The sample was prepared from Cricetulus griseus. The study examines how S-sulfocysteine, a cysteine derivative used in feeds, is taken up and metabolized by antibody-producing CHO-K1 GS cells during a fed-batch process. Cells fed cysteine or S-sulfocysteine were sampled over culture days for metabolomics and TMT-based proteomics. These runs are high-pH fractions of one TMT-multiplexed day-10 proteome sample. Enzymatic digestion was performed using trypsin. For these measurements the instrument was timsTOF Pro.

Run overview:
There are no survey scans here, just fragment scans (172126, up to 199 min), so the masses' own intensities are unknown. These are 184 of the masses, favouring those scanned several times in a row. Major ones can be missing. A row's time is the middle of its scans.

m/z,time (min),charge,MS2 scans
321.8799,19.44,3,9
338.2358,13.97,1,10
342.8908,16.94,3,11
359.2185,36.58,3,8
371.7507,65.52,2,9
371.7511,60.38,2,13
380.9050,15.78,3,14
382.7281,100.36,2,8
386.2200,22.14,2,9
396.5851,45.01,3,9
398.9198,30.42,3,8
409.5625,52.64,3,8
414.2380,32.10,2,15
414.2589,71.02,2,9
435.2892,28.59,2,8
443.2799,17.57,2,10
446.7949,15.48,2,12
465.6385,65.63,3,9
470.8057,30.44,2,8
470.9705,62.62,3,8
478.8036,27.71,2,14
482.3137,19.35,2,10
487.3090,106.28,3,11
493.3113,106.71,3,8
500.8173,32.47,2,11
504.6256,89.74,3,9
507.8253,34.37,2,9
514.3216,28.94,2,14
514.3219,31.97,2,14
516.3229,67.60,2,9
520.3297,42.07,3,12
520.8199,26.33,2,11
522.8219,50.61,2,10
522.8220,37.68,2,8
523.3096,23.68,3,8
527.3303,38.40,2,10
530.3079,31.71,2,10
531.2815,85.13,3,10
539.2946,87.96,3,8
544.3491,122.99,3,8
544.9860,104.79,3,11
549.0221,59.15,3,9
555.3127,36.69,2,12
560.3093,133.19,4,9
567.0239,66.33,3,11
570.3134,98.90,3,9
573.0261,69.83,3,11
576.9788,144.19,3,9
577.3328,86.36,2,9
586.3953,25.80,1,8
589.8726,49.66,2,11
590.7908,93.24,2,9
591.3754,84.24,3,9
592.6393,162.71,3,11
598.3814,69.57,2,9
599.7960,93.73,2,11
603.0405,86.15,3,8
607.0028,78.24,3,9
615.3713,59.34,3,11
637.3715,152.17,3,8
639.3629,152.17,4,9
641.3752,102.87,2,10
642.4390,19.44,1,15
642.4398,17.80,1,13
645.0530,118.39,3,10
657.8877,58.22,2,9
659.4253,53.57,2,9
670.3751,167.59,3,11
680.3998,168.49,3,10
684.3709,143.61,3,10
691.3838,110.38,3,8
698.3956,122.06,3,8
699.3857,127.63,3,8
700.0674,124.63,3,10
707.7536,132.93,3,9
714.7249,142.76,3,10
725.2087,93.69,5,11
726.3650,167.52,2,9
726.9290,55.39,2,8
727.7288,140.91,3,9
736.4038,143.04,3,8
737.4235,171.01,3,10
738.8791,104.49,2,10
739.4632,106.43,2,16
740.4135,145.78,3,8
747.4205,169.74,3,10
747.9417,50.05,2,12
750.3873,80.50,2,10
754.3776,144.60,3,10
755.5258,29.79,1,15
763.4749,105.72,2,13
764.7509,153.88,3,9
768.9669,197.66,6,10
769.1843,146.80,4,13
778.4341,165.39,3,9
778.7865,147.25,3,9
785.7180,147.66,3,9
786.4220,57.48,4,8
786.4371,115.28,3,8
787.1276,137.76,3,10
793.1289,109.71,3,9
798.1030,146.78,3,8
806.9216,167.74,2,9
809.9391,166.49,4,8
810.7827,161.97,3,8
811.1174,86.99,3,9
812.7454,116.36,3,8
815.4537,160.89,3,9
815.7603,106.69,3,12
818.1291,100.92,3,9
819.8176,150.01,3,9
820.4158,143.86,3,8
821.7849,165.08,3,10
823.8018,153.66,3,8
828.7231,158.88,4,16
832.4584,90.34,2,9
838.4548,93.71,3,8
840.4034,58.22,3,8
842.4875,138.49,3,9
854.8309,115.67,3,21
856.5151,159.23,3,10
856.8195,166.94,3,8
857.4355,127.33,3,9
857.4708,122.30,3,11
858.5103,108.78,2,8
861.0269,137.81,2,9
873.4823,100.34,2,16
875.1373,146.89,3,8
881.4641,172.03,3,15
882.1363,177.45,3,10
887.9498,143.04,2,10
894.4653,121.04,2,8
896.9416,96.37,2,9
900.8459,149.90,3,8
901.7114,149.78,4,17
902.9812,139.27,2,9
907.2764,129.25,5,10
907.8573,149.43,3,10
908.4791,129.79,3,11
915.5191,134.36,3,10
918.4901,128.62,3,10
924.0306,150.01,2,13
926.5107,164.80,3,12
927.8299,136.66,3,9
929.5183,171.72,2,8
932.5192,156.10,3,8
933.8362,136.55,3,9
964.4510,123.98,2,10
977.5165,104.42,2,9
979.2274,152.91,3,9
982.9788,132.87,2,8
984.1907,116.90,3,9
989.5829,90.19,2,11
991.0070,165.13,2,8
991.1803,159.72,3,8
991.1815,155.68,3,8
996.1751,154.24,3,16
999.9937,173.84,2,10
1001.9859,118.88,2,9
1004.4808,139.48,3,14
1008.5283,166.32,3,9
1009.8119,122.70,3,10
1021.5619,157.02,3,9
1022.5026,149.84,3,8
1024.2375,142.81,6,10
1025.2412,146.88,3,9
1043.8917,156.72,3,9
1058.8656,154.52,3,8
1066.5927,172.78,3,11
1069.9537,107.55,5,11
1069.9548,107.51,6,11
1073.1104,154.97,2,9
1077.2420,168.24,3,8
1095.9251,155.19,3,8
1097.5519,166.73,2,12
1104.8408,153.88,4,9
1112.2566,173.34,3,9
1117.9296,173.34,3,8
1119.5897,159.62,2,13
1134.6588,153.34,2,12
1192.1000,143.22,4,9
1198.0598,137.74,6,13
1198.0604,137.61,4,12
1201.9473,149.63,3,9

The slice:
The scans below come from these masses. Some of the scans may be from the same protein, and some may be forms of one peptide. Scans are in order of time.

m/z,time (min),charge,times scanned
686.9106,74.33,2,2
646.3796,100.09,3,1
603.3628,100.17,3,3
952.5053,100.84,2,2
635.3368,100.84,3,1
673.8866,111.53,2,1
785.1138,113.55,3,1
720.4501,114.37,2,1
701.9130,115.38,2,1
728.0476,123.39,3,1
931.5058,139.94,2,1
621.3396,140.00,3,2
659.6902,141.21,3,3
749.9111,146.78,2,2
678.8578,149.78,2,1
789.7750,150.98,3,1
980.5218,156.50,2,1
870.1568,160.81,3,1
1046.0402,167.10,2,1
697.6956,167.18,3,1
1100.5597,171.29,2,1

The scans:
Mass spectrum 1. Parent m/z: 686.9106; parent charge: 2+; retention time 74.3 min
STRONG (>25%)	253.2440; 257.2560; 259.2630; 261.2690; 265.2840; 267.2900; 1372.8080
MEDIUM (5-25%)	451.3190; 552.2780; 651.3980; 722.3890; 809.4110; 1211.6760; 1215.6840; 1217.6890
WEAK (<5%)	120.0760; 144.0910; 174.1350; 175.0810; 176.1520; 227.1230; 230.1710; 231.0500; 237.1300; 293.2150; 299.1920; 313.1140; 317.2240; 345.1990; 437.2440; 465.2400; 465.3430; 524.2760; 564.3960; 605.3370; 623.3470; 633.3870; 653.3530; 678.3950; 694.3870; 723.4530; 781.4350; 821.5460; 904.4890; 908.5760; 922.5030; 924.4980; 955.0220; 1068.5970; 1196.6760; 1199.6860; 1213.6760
Ions assigned: 437.2440 a1+, 451.3190 y1+, 465.2400 b1+, 524.2760 a2+, 552.2780 b2+, 564.3960 y2+, 623.3470 a3+, 678.3950 precursor-NH3++, 694.3870 a4+, 722.3890 b4+, 809.4110 b5+, 821.5460 y5+, 904.4890 b6-H2O+, 908.5760 y6+, 922.5030 b6+, 1372.8080 precursor+
Suggested sequence: [TMTpro]-C[Carbamidomethyl]SVASIK[TMTpro], very likely, 90%

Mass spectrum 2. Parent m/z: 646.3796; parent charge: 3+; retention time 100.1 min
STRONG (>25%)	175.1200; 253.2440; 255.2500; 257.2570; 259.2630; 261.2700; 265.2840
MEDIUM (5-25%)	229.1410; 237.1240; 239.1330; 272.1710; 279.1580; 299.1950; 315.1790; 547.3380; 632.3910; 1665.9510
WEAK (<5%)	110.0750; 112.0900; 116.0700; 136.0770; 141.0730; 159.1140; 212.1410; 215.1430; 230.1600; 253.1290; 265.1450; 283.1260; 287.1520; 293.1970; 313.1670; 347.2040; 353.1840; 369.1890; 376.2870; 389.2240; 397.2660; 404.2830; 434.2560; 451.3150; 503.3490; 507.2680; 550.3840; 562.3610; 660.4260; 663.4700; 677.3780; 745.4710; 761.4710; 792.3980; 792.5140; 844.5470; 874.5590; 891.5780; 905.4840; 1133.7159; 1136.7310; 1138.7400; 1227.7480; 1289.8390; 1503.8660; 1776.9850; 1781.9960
Ions assigned: 175.1200 y1+, 272.1710 y2+, 369.1890 y3-H2O+, 434.2560 b1+, 547.3380 b2+, 660.4260 b3+, 761.4710 b4+, 874.5590 b5+, 1503.8660 y10+, 1665.9510 b9+
Suggested sequence: [TMTpro]-ELLTLDEK[TMTpro]DPR, very likely, 90%

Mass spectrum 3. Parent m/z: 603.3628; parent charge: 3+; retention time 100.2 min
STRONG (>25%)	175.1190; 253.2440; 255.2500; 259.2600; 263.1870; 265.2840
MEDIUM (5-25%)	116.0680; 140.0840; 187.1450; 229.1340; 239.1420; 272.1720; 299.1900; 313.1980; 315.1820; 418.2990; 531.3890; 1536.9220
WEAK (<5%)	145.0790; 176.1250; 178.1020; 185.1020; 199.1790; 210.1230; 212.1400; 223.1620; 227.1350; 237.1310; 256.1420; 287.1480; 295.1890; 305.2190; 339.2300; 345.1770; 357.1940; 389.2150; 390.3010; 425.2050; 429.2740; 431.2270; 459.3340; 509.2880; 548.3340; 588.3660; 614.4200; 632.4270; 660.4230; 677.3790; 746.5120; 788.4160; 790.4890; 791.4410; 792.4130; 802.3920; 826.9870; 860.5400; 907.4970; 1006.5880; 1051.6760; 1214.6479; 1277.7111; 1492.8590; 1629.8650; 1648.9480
Against scan 2, this peptide measures about 129.05 Da lighter. Shared peaks include scan 2's y1+ and y2+. Shifted by that mass: scan 2's b3+ to 531.3890 (b2+ here), b4+ to 632.4270 (b3+ here), b9+ to 1536.9220 (b8+ here).
Ions assigned: 175.1190 y1+, 272.1720 y2+, 390.3010 a1+, 418.2990 b1+, 531.3890 b2+, 614.4200 b3-H2O+, 632.4270 b3+, 860.5400 b5+, 1277.7111 y8+, 1536.9220 b8+
Suggested sequence: [TMTpro]-LLTLDEK[TMTpro]DPR, near certain, 99%

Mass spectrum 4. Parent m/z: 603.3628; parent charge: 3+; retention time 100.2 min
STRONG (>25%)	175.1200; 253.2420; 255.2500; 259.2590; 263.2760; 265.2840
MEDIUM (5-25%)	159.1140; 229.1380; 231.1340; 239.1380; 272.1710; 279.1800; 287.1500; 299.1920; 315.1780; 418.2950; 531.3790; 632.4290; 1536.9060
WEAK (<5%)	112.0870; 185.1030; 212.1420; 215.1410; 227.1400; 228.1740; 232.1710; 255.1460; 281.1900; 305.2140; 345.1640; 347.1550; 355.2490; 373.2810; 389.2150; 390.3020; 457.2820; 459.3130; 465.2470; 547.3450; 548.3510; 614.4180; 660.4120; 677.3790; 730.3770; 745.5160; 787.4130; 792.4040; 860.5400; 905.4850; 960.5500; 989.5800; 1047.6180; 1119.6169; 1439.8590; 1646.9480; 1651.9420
The same precursor as scan 3 and at about the same time. Recurring here: that scan's b1+, b2+, b3+, b5+, b8+, y1+ and y2+.
Ions assigned: 112.0870 imm. R-NH3, 175.1200 y1+, 255.1460 y2-NH3+, 272.1710 y2+, 305.2140 intact tag, 390.3020 a1+, 418.2950 b1+, 531.3790 b2+, 614.4180 b3-H2O+, 632.4290 b3+, 745.5160 b4+, 860.5400 b5+, 989.5800 b6+, 1536.9060 b8+
Suggested sequence: [TMTpro]-LLTLDEK[TMTpro]DPR, near certain, 99%

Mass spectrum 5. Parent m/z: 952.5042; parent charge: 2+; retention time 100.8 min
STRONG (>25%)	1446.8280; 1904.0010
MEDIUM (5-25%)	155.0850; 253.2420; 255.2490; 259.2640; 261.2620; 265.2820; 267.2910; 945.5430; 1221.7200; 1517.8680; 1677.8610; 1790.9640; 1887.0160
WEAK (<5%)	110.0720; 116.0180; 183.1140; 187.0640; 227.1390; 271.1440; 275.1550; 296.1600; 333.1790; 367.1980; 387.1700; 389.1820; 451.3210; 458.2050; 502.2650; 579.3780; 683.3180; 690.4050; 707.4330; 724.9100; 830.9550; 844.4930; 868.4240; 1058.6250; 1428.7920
Ions assigned: 110.0720 imm. H, 227.1390 b2+, 387.1700 b3+, 389.1820 int. PGAY, 451.3210 y1+, 458.2050 b4+, 502.2650 int. PGAYL, 579.3780 y2+, 683.3180 b7+, 690.4050 y3-NH3+, 707.4330 y3+, 844.4930 y4+, 945.5430 y5+, 1058.6250 y6+, 1428.7920 y10-H2O+, 1446.8280 y10+, 1677.8610 y12+, 1790.9640 y13+, 1904.0010 precursor+
Suggested sequence: [Acetyl]-ALC[Carbamidomethyl]APGAYLTHQQK[TMTpro], near certain, 99%

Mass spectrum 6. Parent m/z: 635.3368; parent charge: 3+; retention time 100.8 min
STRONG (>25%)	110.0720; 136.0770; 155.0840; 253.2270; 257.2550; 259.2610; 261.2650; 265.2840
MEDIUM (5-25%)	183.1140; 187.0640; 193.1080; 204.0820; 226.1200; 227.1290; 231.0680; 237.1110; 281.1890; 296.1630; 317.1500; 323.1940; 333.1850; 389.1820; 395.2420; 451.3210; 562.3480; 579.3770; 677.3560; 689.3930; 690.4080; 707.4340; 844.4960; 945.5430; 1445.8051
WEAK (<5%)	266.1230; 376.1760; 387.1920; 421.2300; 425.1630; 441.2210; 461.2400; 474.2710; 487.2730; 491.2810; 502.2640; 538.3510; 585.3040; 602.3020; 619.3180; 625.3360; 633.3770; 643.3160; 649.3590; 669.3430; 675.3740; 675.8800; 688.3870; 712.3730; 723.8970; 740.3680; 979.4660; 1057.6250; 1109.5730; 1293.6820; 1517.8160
Same neutral mass as scan 5, in a different charge state and at about the same time. Shared peaks include that scan's y1+, y2+, y3+, y4+ and y5+.
Ions assigned: 110.0720 imm. H, 136.0770 imm. Y, 226.1200 int. APG, 389.1820 int. PGAY, 451.3210 y1+, 502.2640 int. PGAYL, 562.3480 y2-NH3+, 579.3770 y2+, 675.3740 y9++, 690.4080 y3-NH3+, 707.4340 y3+, 723.8970 y10++, 844.4960 y4+, 945.5430 y5+, 1517.8160 y11+
Suggested sequence: [Acetyl]-ALC[Carbamidomethyl]APGAYLTHQQK[TMTpro], near certain, 99%

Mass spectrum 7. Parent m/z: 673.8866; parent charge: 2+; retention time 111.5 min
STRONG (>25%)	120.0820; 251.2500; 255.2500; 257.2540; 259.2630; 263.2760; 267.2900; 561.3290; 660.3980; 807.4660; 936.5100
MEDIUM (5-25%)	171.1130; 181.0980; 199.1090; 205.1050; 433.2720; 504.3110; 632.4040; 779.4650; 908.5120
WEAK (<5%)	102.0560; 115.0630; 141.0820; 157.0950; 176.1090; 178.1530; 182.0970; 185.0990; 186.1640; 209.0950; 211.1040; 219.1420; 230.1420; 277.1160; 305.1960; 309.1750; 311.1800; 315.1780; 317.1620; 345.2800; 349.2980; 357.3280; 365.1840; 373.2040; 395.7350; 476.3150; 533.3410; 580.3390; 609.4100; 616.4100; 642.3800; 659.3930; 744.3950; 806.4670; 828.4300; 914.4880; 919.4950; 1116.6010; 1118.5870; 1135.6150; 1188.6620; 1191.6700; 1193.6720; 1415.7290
Ions assigned: none
Suggested sequence: none found

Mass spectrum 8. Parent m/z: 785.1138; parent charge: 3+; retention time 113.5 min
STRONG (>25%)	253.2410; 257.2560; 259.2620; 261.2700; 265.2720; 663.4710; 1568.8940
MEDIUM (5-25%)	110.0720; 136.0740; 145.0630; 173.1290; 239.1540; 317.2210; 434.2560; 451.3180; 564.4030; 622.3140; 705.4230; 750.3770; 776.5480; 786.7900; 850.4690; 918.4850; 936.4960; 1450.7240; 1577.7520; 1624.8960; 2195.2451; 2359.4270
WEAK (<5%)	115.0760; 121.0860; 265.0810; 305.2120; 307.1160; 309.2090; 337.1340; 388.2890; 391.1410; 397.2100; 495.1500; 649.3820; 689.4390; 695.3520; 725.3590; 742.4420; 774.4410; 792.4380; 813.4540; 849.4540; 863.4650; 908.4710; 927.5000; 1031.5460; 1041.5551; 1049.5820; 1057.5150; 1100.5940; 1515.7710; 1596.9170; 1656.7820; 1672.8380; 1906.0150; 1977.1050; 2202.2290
Ions assigned: 305.2120 intact tag, 434.2560 b1+, 451.3180 y1+, 564.4030 y2+, 663.4710 y3+, 705.4230 b4+, 774.4410 b5-H2O+, 776.5480 y4+, 792.4380 b5+, 849.4540 b6+, 918.4850 b7-H2O+, 936.4960 b7+, 1049.5820 b8+, 1577.7520 b13+, 1672.8380 b14-H2O+
Suggested sequence: [TMTpro]-ELGTSGSIDGNNQLVIK[TMTpro], near certain, 99%

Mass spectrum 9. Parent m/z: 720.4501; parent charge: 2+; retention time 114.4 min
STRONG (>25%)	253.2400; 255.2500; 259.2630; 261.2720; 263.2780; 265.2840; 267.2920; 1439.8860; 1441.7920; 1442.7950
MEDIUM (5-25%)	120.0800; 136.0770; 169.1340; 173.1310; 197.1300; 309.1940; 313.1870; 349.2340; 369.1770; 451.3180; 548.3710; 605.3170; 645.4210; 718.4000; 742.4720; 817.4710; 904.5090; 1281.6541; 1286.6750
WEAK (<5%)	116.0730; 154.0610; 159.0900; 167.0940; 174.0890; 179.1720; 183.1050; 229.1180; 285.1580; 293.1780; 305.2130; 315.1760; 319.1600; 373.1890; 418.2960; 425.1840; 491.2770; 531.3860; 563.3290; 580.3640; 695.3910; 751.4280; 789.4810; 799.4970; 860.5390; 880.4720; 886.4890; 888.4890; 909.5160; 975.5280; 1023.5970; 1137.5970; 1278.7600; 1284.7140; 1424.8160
Relative to scan 3, the neutral mass is about 368.18 Da lighter. Shared peaks include that scan's b1+, b2+ and b5+. Moved by the same mass: scan 3's y8+ to 909.5160 (y5+ here).
Ions assigned: 305.2130 intact tag, 418.2960 b1+, 451.3180 y1+, 531.3860 b2+, 563.3290 y2-NH3+, 580.3640 y2+, 695.3910 y3+, 860.5390 b5+, 909.5160 y5+, 1439.8860 precursor+
Suggested sequence: [TMTpro]-LLTLDEK[TMTpro], toss-up, 55%

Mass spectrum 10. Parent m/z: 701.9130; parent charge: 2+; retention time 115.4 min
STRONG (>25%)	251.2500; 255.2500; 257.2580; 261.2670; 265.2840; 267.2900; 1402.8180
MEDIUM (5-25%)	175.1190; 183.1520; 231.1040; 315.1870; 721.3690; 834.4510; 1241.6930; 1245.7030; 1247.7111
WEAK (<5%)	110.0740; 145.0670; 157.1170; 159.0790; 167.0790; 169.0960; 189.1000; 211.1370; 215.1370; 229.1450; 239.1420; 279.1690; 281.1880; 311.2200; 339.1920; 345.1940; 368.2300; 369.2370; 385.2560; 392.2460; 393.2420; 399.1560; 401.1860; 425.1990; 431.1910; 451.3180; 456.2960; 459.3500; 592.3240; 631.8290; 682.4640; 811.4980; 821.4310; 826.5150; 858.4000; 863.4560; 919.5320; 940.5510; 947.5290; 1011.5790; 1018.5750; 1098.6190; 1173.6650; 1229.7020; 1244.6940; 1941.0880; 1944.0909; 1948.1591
Ions assigned: 175.1190 y1+, 368.2300 y3-NH3+, 385.2560 y3+, 392.2460 b1+, 456.2960 y4+, 592.3240 b3+, 682.4640 y6+, 721.3690 b4+, 811.4980 y7+, 834.4510 b5+, 940.5510 y8+, 947.5290 b6+, 1011.5790 y9+, 1018.5750 b7+, 1402.8180 precursor+
Suggested sequence: [TMTpro]-SAEELLAPLR, very likely, 90%

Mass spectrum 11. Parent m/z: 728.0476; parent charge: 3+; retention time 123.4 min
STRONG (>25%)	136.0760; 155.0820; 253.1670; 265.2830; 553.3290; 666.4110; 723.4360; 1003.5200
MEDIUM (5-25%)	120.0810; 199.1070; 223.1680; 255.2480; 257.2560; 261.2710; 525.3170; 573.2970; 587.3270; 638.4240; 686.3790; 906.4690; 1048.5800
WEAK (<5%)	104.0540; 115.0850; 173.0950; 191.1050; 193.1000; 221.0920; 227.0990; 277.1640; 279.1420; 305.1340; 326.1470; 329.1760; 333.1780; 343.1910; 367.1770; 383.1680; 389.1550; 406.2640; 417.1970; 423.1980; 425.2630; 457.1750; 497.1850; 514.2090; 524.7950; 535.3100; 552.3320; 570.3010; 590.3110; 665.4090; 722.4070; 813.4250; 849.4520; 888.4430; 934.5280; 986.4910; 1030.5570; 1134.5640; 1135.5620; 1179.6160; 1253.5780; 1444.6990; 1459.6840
Ions assigned: 104.0540 imm. M, 120.0810 imm. F, 136.0760 imm. Y, 155.0820 int. GP, 173.0950 y2-H2O+, 191.1050 y2+, 221.0920 int. GY, 326.1470 int. PGGN, 406.2640 b1+, 417.1970 y4+, 535.3100 b2-H2O+, 553.3290 b2+, 573.2970 y5+, 587.3270 int. PGYLR, 638.4240 a3+, 666.4110 b3+, 686.3790 y6+, 723.4360 b4+, 849.4520 y7+, 888.4430 y8-H2O+, 906.4690 y8+, 934.5280 b7+, 986.4910 y9-NH3+, 1003.5200 y9+, 1030.5570 b8-H2O+, 1048.5800 b8+, 1134.5640 y10+, 1179.6160 b9+, 1459.6840 y14+
Suggested sequence: [TMTpro]-TFIGPGGNMPGYLRPETA, near certain, 99%

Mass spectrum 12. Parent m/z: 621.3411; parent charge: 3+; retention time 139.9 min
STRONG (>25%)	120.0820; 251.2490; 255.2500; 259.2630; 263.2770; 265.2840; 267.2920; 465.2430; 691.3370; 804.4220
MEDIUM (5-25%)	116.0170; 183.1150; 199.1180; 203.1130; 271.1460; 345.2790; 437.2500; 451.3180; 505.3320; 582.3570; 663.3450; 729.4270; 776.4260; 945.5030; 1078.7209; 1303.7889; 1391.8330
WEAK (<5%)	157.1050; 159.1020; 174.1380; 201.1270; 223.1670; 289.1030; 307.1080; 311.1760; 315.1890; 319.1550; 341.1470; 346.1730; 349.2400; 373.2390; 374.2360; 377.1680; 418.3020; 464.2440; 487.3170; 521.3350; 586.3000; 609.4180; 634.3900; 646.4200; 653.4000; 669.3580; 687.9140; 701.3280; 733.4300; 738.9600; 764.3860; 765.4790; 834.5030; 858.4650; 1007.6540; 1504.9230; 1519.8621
Ions assigned: 120.0820 imm. F, 437.2500 a1+, 451.3180 y1+, 464.2440 y5-H2O++, 465.2430 b1+, 582.3570 y2+, 663.3450 a3+, 691.3370 b3+, 729.4270 y3+, 776.4260 a4+, 804.4220 b4+, 858.4650 y4+, 945.5030 y5+
Suggested sequence: [TMTpro]-C[Carbamidomethyl]PELISEFMK[TMTpro], near certain, 99%

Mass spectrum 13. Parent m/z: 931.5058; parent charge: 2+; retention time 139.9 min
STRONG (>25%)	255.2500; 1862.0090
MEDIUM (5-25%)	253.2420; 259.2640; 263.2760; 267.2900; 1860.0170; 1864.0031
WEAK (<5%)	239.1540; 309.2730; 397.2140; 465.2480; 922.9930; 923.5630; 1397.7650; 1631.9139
Ions assigned: 465.2480 b1+, 922.9930 precursor-NH3++, 1397.7650 y9+, 1862.0090 precursor+
Suggested sequence: [TMTpro]-C[Carbamidomethyl]PELISEFMK[TMTpro], toss-up, 55%

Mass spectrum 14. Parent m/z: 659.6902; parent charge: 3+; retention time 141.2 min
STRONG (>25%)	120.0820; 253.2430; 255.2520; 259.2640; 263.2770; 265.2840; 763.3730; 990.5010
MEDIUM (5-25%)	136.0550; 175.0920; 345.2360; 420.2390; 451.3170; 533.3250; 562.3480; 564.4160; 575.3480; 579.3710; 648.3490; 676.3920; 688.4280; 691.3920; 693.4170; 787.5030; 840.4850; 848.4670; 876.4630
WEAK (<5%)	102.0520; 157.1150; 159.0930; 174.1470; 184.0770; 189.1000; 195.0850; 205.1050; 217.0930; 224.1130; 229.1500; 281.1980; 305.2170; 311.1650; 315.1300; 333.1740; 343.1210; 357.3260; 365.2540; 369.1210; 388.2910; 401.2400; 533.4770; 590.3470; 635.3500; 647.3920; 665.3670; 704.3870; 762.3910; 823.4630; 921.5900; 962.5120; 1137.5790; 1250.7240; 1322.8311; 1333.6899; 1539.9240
Ions assigned: 120.0820 imm. F, 420.2390 b1+, 451.3170 y1+, 533.3250 b2+, 562.3480 y2-NH3+, 579.3710 y2+, 648.3490 b3+, 676.3920 y3-NH3+, 693.4170 y3+, 763.3730 b4+, 823.4630 y4-NH3+, 840.4850 y4+, 848.4670 a5+, 876.4630 b5+, 962.5120 a6+, 990.5010 b6+, 1137.5790 b7+
Suggested sequence: [TMTpro]-DLDDLNFFNQK[TMTpro], near certain, 99%

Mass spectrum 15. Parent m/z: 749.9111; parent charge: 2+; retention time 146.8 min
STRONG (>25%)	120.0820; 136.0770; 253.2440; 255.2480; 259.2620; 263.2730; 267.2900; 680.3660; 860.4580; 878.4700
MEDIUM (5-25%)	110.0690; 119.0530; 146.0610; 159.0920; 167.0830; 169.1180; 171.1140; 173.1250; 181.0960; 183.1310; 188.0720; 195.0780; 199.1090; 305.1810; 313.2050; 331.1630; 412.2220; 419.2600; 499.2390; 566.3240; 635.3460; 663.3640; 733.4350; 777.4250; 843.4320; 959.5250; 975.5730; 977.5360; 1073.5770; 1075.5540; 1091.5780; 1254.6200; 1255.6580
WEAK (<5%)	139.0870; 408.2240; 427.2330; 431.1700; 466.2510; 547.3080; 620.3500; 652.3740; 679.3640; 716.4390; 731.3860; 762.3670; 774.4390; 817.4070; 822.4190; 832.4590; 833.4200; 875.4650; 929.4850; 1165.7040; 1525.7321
Ions assigned: 120.0820 imm. F, 136.0770 imm. Y, 419.2600 b1+, 566.3240 b2+, 652.3740 a3+, 680.3660 b3+, 777.4250 b4+, 860.4580 b5-H2O+, 878.4700 b5+, 959.5250 b6-H2O+, 977.5360 b6+, 1073.5770 b7-H2O+, 1091.5780 b7+
Suggested sequence: [TMTpro]-NFNPTVNYIL, near certain, 99%

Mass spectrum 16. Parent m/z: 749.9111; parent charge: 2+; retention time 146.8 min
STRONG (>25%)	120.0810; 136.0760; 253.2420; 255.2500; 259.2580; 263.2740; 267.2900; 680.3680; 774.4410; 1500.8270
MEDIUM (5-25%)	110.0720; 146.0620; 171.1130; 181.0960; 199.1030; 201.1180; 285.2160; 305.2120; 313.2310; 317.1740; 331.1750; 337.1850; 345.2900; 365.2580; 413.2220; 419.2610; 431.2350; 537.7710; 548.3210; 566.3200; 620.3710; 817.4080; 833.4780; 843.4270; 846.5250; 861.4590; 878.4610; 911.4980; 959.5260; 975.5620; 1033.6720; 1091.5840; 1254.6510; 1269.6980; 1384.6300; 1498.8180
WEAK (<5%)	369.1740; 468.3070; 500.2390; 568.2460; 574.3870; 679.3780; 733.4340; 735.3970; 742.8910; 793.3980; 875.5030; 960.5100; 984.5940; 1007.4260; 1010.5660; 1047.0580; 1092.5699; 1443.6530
Same precursor as scan 15 and at about the same time. Recurring here: scan 15's b1+, b2+, b3+, b5+ and b7+.
Ions assigned: 120.0810 imm. F, 136.0760 imm. Y, 305.2120 intact tag, 419.2610 b1+, 548.3210 b2-H2O+, 566.3200 b2+, 680.3680 b3+, 861.4590 b5-NH3+, 878.4610 b5+, 959.5260 b6-H2O+, 960.5100 b6-NH3+, 1091.5840 b7+, 1254.6510 b8+, 1498.8180 precursor+
Suggested sequence: [TMTpro]-NFNPTVNYIL, near certain, 98%

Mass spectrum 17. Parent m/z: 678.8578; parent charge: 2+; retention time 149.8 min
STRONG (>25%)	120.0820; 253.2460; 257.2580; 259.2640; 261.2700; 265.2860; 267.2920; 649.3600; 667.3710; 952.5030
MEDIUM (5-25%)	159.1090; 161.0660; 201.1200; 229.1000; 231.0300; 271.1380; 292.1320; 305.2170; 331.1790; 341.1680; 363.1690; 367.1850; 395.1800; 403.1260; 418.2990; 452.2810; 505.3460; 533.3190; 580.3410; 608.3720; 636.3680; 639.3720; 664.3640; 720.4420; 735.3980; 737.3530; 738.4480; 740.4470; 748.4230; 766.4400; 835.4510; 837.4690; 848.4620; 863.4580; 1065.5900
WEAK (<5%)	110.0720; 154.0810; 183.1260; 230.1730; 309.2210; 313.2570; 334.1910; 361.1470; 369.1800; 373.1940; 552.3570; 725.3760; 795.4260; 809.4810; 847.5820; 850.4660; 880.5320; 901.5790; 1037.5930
Ions assigned: 120.0820 imm. F, 292.1320 y2+, 452.2810 b1+, 580.3410 b2+, 639.3720 a3+, 649.3600 b3-H2O+, 667.3710 b3+, 738.4480 a4+, 748.4230 b4-H2O+, 766.4400 b4+, 809.4810 a5+, 837.4690 b5+, 952.5030 b6+, 1037.5930 a7+, 1065.5900 b7+
Suggested sequence: [TMTpro]-FQSVADLC[Carbamidomethyl]L, near certain, 99%

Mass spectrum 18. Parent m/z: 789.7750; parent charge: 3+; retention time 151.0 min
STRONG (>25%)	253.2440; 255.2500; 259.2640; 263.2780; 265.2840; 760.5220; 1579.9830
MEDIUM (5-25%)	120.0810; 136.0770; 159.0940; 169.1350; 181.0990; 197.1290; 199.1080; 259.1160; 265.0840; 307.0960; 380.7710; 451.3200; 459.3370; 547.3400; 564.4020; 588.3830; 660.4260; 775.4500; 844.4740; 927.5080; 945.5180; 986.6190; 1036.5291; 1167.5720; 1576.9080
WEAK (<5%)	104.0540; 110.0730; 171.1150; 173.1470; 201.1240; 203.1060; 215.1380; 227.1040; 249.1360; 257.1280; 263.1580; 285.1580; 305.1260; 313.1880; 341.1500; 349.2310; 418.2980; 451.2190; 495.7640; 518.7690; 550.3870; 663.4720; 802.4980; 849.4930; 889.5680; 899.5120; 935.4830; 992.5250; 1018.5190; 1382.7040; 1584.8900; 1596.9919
Ions assigned: 104.0540 imm. M, 418.2980 b1+, 451.3200 y1+, 547.3400 b2+, 564.4020 y2+, 660.4260 b3+, 663.4720 y3+, 760.5220 y4+, 775.4500 b4+, 889.5680 y5+, 935.4830 b5+, 986.6190 y6+, 1018.5190 b6-H2O+, 1036.5291 b6+, 1167.5720 b7+
Suggested sequence: [TMTpro]-LEIDC[Carbamidomethyl]TMLTPEPVLK[TMTpro], near certain, 99%

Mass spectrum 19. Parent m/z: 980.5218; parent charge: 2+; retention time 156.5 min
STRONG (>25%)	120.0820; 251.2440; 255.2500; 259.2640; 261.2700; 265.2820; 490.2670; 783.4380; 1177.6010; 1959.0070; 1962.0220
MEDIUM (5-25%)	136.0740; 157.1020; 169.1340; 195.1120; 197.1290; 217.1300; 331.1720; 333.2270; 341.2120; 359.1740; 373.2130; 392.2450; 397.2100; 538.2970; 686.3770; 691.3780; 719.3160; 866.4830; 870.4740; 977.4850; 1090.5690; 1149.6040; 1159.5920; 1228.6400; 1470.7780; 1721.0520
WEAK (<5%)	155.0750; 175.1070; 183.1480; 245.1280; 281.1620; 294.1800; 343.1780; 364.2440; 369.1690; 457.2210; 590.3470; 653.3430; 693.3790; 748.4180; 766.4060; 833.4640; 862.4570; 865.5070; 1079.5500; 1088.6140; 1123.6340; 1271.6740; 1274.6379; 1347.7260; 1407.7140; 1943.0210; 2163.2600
Ions assigned: 120.0820 imm. F, 294.1800 int. PPV, 359.1740 int. PFN, 392.2450 b1+, 490.2670 y4+, 590.3470 b3+, 686.3770 y6+, 748.4180 b5+, 766.4060 y7-NH3+, 783.4380 y7+, 862.4570 b6+, 870.4740 y8+, 977.4850 b7+, 1090.5690 b8+, 1149.6040 a9+, 1159.5920 b9-H2O+, 1177.6010 b9+, 1274.6379 b10+, 1470.7780 b12+
Suggested sequence: [TMTpro]-SPTTGNDLSPPVPFNL, near certain, 99%

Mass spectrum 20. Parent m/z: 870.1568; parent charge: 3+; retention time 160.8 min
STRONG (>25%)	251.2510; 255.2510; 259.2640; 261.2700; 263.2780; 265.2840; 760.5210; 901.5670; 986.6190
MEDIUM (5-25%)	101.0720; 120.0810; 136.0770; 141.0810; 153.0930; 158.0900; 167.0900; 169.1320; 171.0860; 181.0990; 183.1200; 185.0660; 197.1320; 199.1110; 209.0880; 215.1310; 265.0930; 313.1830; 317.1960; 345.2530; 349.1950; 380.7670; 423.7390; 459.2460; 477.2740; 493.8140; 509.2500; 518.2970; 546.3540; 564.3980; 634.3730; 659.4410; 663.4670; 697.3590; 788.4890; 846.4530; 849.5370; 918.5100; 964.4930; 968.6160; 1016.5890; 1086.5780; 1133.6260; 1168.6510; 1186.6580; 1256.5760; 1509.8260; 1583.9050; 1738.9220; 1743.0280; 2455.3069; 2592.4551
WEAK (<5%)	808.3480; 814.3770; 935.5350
Relative to scan 18, the neutral mass is about 241.15 Da heavier. The peaks in common include scan 18's y2+, y3+, y4+ and y6+. Moved by the same mass: scan 18's b1+ to 659.4410 (b3+ here), b2+ to 788.4890 (b4+ here), b3+ to 901.5670 (b5+ here), b4+ to 1016.5890 (b6+ here).
Ions assigned: 101.0720 imm. Q, 380.7670 y4++, 493.8140 y6++, 546.3540 b2+, 564.3980 y2+, 659.4410 b3+, 663.4670 y3+, 760.5210 y4+, 788.4890 b4+, 901.5670 b5+, 968.6160 y6-H2O+, 986.6190 y6+, 1016.5890 b6+
Suggested sequence: [TMTpro]-QILEIDC[Carbamidomethyl]TMLTPEPVLK[TMTpro], near certain, 99%

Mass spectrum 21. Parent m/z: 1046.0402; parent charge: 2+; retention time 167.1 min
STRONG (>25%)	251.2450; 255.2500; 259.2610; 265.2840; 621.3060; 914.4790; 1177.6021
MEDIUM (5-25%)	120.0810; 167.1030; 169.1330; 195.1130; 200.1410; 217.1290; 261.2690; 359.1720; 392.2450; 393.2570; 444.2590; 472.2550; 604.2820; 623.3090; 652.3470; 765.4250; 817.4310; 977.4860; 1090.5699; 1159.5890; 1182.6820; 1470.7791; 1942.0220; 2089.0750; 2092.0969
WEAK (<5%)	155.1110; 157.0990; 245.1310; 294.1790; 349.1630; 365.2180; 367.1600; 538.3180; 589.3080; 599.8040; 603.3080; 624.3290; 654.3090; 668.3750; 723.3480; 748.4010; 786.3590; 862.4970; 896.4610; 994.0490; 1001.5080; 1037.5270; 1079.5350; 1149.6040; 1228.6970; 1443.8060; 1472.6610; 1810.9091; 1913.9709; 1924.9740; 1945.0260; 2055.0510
Against scan 19, this peptide measures about 131.04 Da heavier. Recurring here: that scan's b1+, b7+, b8+, b9+ and b12+. Shifted by that mass: scan 19's y4+ to 621.3060 (y5+ here), y6+ to 817.4310 (y7+ here), y7+ to 914.4790 (y8+ here), y8+ to 1001.5080 (y9+ here).
Ions assigned: 120.0810 imm. F, 195.1130 int. PP, 245.1310 y2-H2O+, 294.1790 int. PPV, 359.1720 y3-H2O+, 392.2450 b1+, 472.2550 int. PFNL, 604.2820 y5-NH3+, 621.3060 y5+, 652.3470 int. PPVPFN, 668.3750 int. PVPFNL, 817.4310 y7+, 914.4790 y8+, 977.4860 b7+, 1001.5080 y9+, 1037.5270 precursor-NH3++, 1090.5699 b8+, 1149.6040 a9+, 1159.5890 b9-H2O+, 1177.6021 b9+, 1470.7791 b12+, 1942.0220 b16+
Suggested sequence: [TMTpro]-SPTTGNDLSPPVPFNLM, very likely, 90%

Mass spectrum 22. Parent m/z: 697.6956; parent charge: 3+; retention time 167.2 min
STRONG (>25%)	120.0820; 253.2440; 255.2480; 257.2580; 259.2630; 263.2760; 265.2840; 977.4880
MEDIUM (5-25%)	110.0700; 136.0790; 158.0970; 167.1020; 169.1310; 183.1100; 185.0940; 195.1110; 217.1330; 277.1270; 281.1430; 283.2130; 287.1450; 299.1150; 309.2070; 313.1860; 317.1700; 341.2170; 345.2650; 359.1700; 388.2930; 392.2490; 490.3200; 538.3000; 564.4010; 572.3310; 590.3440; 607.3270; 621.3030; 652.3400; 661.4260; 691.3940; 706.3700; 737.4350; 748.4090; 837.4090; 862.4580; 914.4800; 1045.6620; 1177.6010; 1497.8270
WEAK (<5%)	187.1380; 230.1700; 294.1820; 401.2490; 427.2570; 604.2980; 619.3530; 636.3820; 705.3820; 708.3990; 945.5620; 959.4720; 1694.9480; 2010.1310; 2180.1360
Same neutral mass as scan 21, in a different charge state and at about the same time. Shared peaks include scan 21's b1+, b7+, b9+, y5+ and y8+.
Ions assigned: 120.0820 imm. F, 392.2490 b1+, 572.3310 b3-H2O+, 590.3440 b3+, 621.3030 y5+, 691.3940 b4+, 748.4090 b5+, 862.4580 b6+, 914.4800 y8+, 959.4720 b7-H2O+, 977.4880 b7+, 1177.6010 b9+
Suggested sequence: [TMTpro]-SPTTGNDLSPPVPFNLM, very likely, 95%

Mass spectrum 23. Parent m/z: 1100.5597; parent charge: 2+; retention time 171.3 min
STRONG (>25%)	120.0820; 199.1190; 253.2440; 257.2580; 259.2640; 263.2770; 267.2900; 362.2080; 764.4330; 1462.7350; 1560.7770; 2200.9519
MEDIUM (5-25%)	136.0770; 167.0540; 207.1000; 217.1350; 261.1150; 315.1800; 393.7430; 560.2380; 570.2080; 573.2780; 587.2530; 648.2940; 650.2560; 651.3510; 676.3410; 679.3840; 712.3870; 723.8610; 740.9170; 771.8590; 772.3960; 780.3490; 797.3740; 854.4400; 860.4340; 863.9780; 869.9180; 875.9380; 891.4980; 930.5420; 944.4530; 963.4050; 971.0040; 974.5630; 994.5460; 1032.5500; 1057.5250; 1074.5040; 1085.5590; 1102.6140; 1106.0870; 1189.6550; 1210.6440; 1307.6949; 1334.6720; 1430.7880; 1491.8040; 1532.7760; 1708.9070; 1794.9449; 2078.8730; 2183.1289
Ions assigned: 120.0820 imm. F, 362.2080 y3+, 651.3510 b3+, 764.4330 b4+, 974.5630 b6+, 1189.6550 b8+, 1532.7760 y13-NH3+, 1560.7770 b11+
Suggested sequence: [TMTpro]-C[Carbamidomethyl]SVLPLSQNQEFMPFV, likely, 70%

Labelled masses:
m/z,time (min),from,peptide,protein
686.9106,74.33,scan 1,[TMTpro]-C[Carbamidomethyl]SVASIK[TMTpro],Eif2s2
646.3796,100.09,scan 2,[TMTpro]-ELLTLDEK[TMTpro]DPR,Rps9
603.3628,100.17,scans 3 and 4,[TMTpro]-LLTLDEK[TMTpro]DPR,Rps9
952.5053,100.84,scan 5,[Acetyl]-ALC[Carbamidomethyl]APGAYLTHQQK[TMTpro],NADH dehydrogenase [ubiquinone] 1 beta subcomplex subunit 9 (A0A9J7JYH3)
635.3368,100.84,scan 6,[Acetyl]-ALC[Carbamidomethyl]APGAYLTHQQK[TMTpro],NADH dehydrogenase [ubiquinone] 1 beta subcomplex subunit 9 (A0A9J7JYH3)
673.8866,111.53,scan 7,unlabelled,-
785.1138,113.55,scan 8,[TMTpro]-ELGTSGSIDGNNQLVIK[TMTpro],Eif2s2
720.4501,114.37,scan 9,[TMTpro]-LLTLDEK[TMTpro] (uncertain),"Rps9, if the peptide is right"
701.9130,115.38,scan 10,[TMTpro]-SAEELLAPLR,Gars1
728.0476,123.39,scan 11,[TMTpro]-TFIGPGGNMPGYLRPETA,Gars1
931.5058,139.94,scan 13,[TMTpro]-C[Carbamidomethyl]PELISEFMK[TMTpro] (uncertain),"HP1 alpha, if the peptide is right"
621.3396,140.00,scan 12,[TMTpro]-C[Carbamidomethyl]PELISEFMK[TMTpro],HP1 alpha
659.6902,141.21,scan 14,[TMTpro]-DLDDLNFFNQK[TMTpro],Eif2s2
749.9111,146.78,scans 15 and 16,[TMTpro]-NFNPTVNYIL,Ssr3
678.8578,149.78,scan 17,[TMTpro]-FQSVADLC[Carbamidomethyl]L,Gars1
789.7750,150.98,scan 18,[TMTpro]-LEIDC[Carbamidomethyl]TMLTPEPVLK[TMTpro],Gars1
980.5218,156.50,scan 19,[TMTpro]-SPTTGNDLSPPVPFNL,Gars1
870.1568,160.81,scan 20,[TMTpro]-QILEIDC[Carbamidomethyl]TMLTPEPVLK[TMTpro],Gars1
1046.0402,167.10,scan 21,[TMTpro]-SPTTGNDLSPPVPFNLM,Gars1
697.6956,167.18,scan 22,[TMTpro]-SPTTGNDLSPPVPFNLM,Gars1
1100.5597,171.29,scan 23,[TMTpro]-C[Carbamidomethyl]SVLPLSQNQEFMPFV (uncertain),"Gars1, if the peptide is right"

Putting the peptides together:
- Scans 1, 8 and 14: 3 peptides of Eukaryotic translation initiation factor 2 subunit 2 (Eif2s2, A0A8C2QCM5). These scans cover residues 71-81, 245-261 and 311-317 of its 335 residues.
- Scans 2, 3 and 4: 2 peptides of Small ribosomal subunit protein uS4 (Rps9, A0A3L7H764). These scans cover residues 59-69 of its 194 residues. Scan 9 may belong here too.
- Scans 10, 11, 17, 18, 19, 20, 21 and 22: 7 peptides of Glycine--tRNA ligase (Gars1, A0A9J7JZ26). These scans cover residues 55-64, 170-186, 261-277, 280-297 and 361-369 of its 735 residues. Scan 23 may belong here too.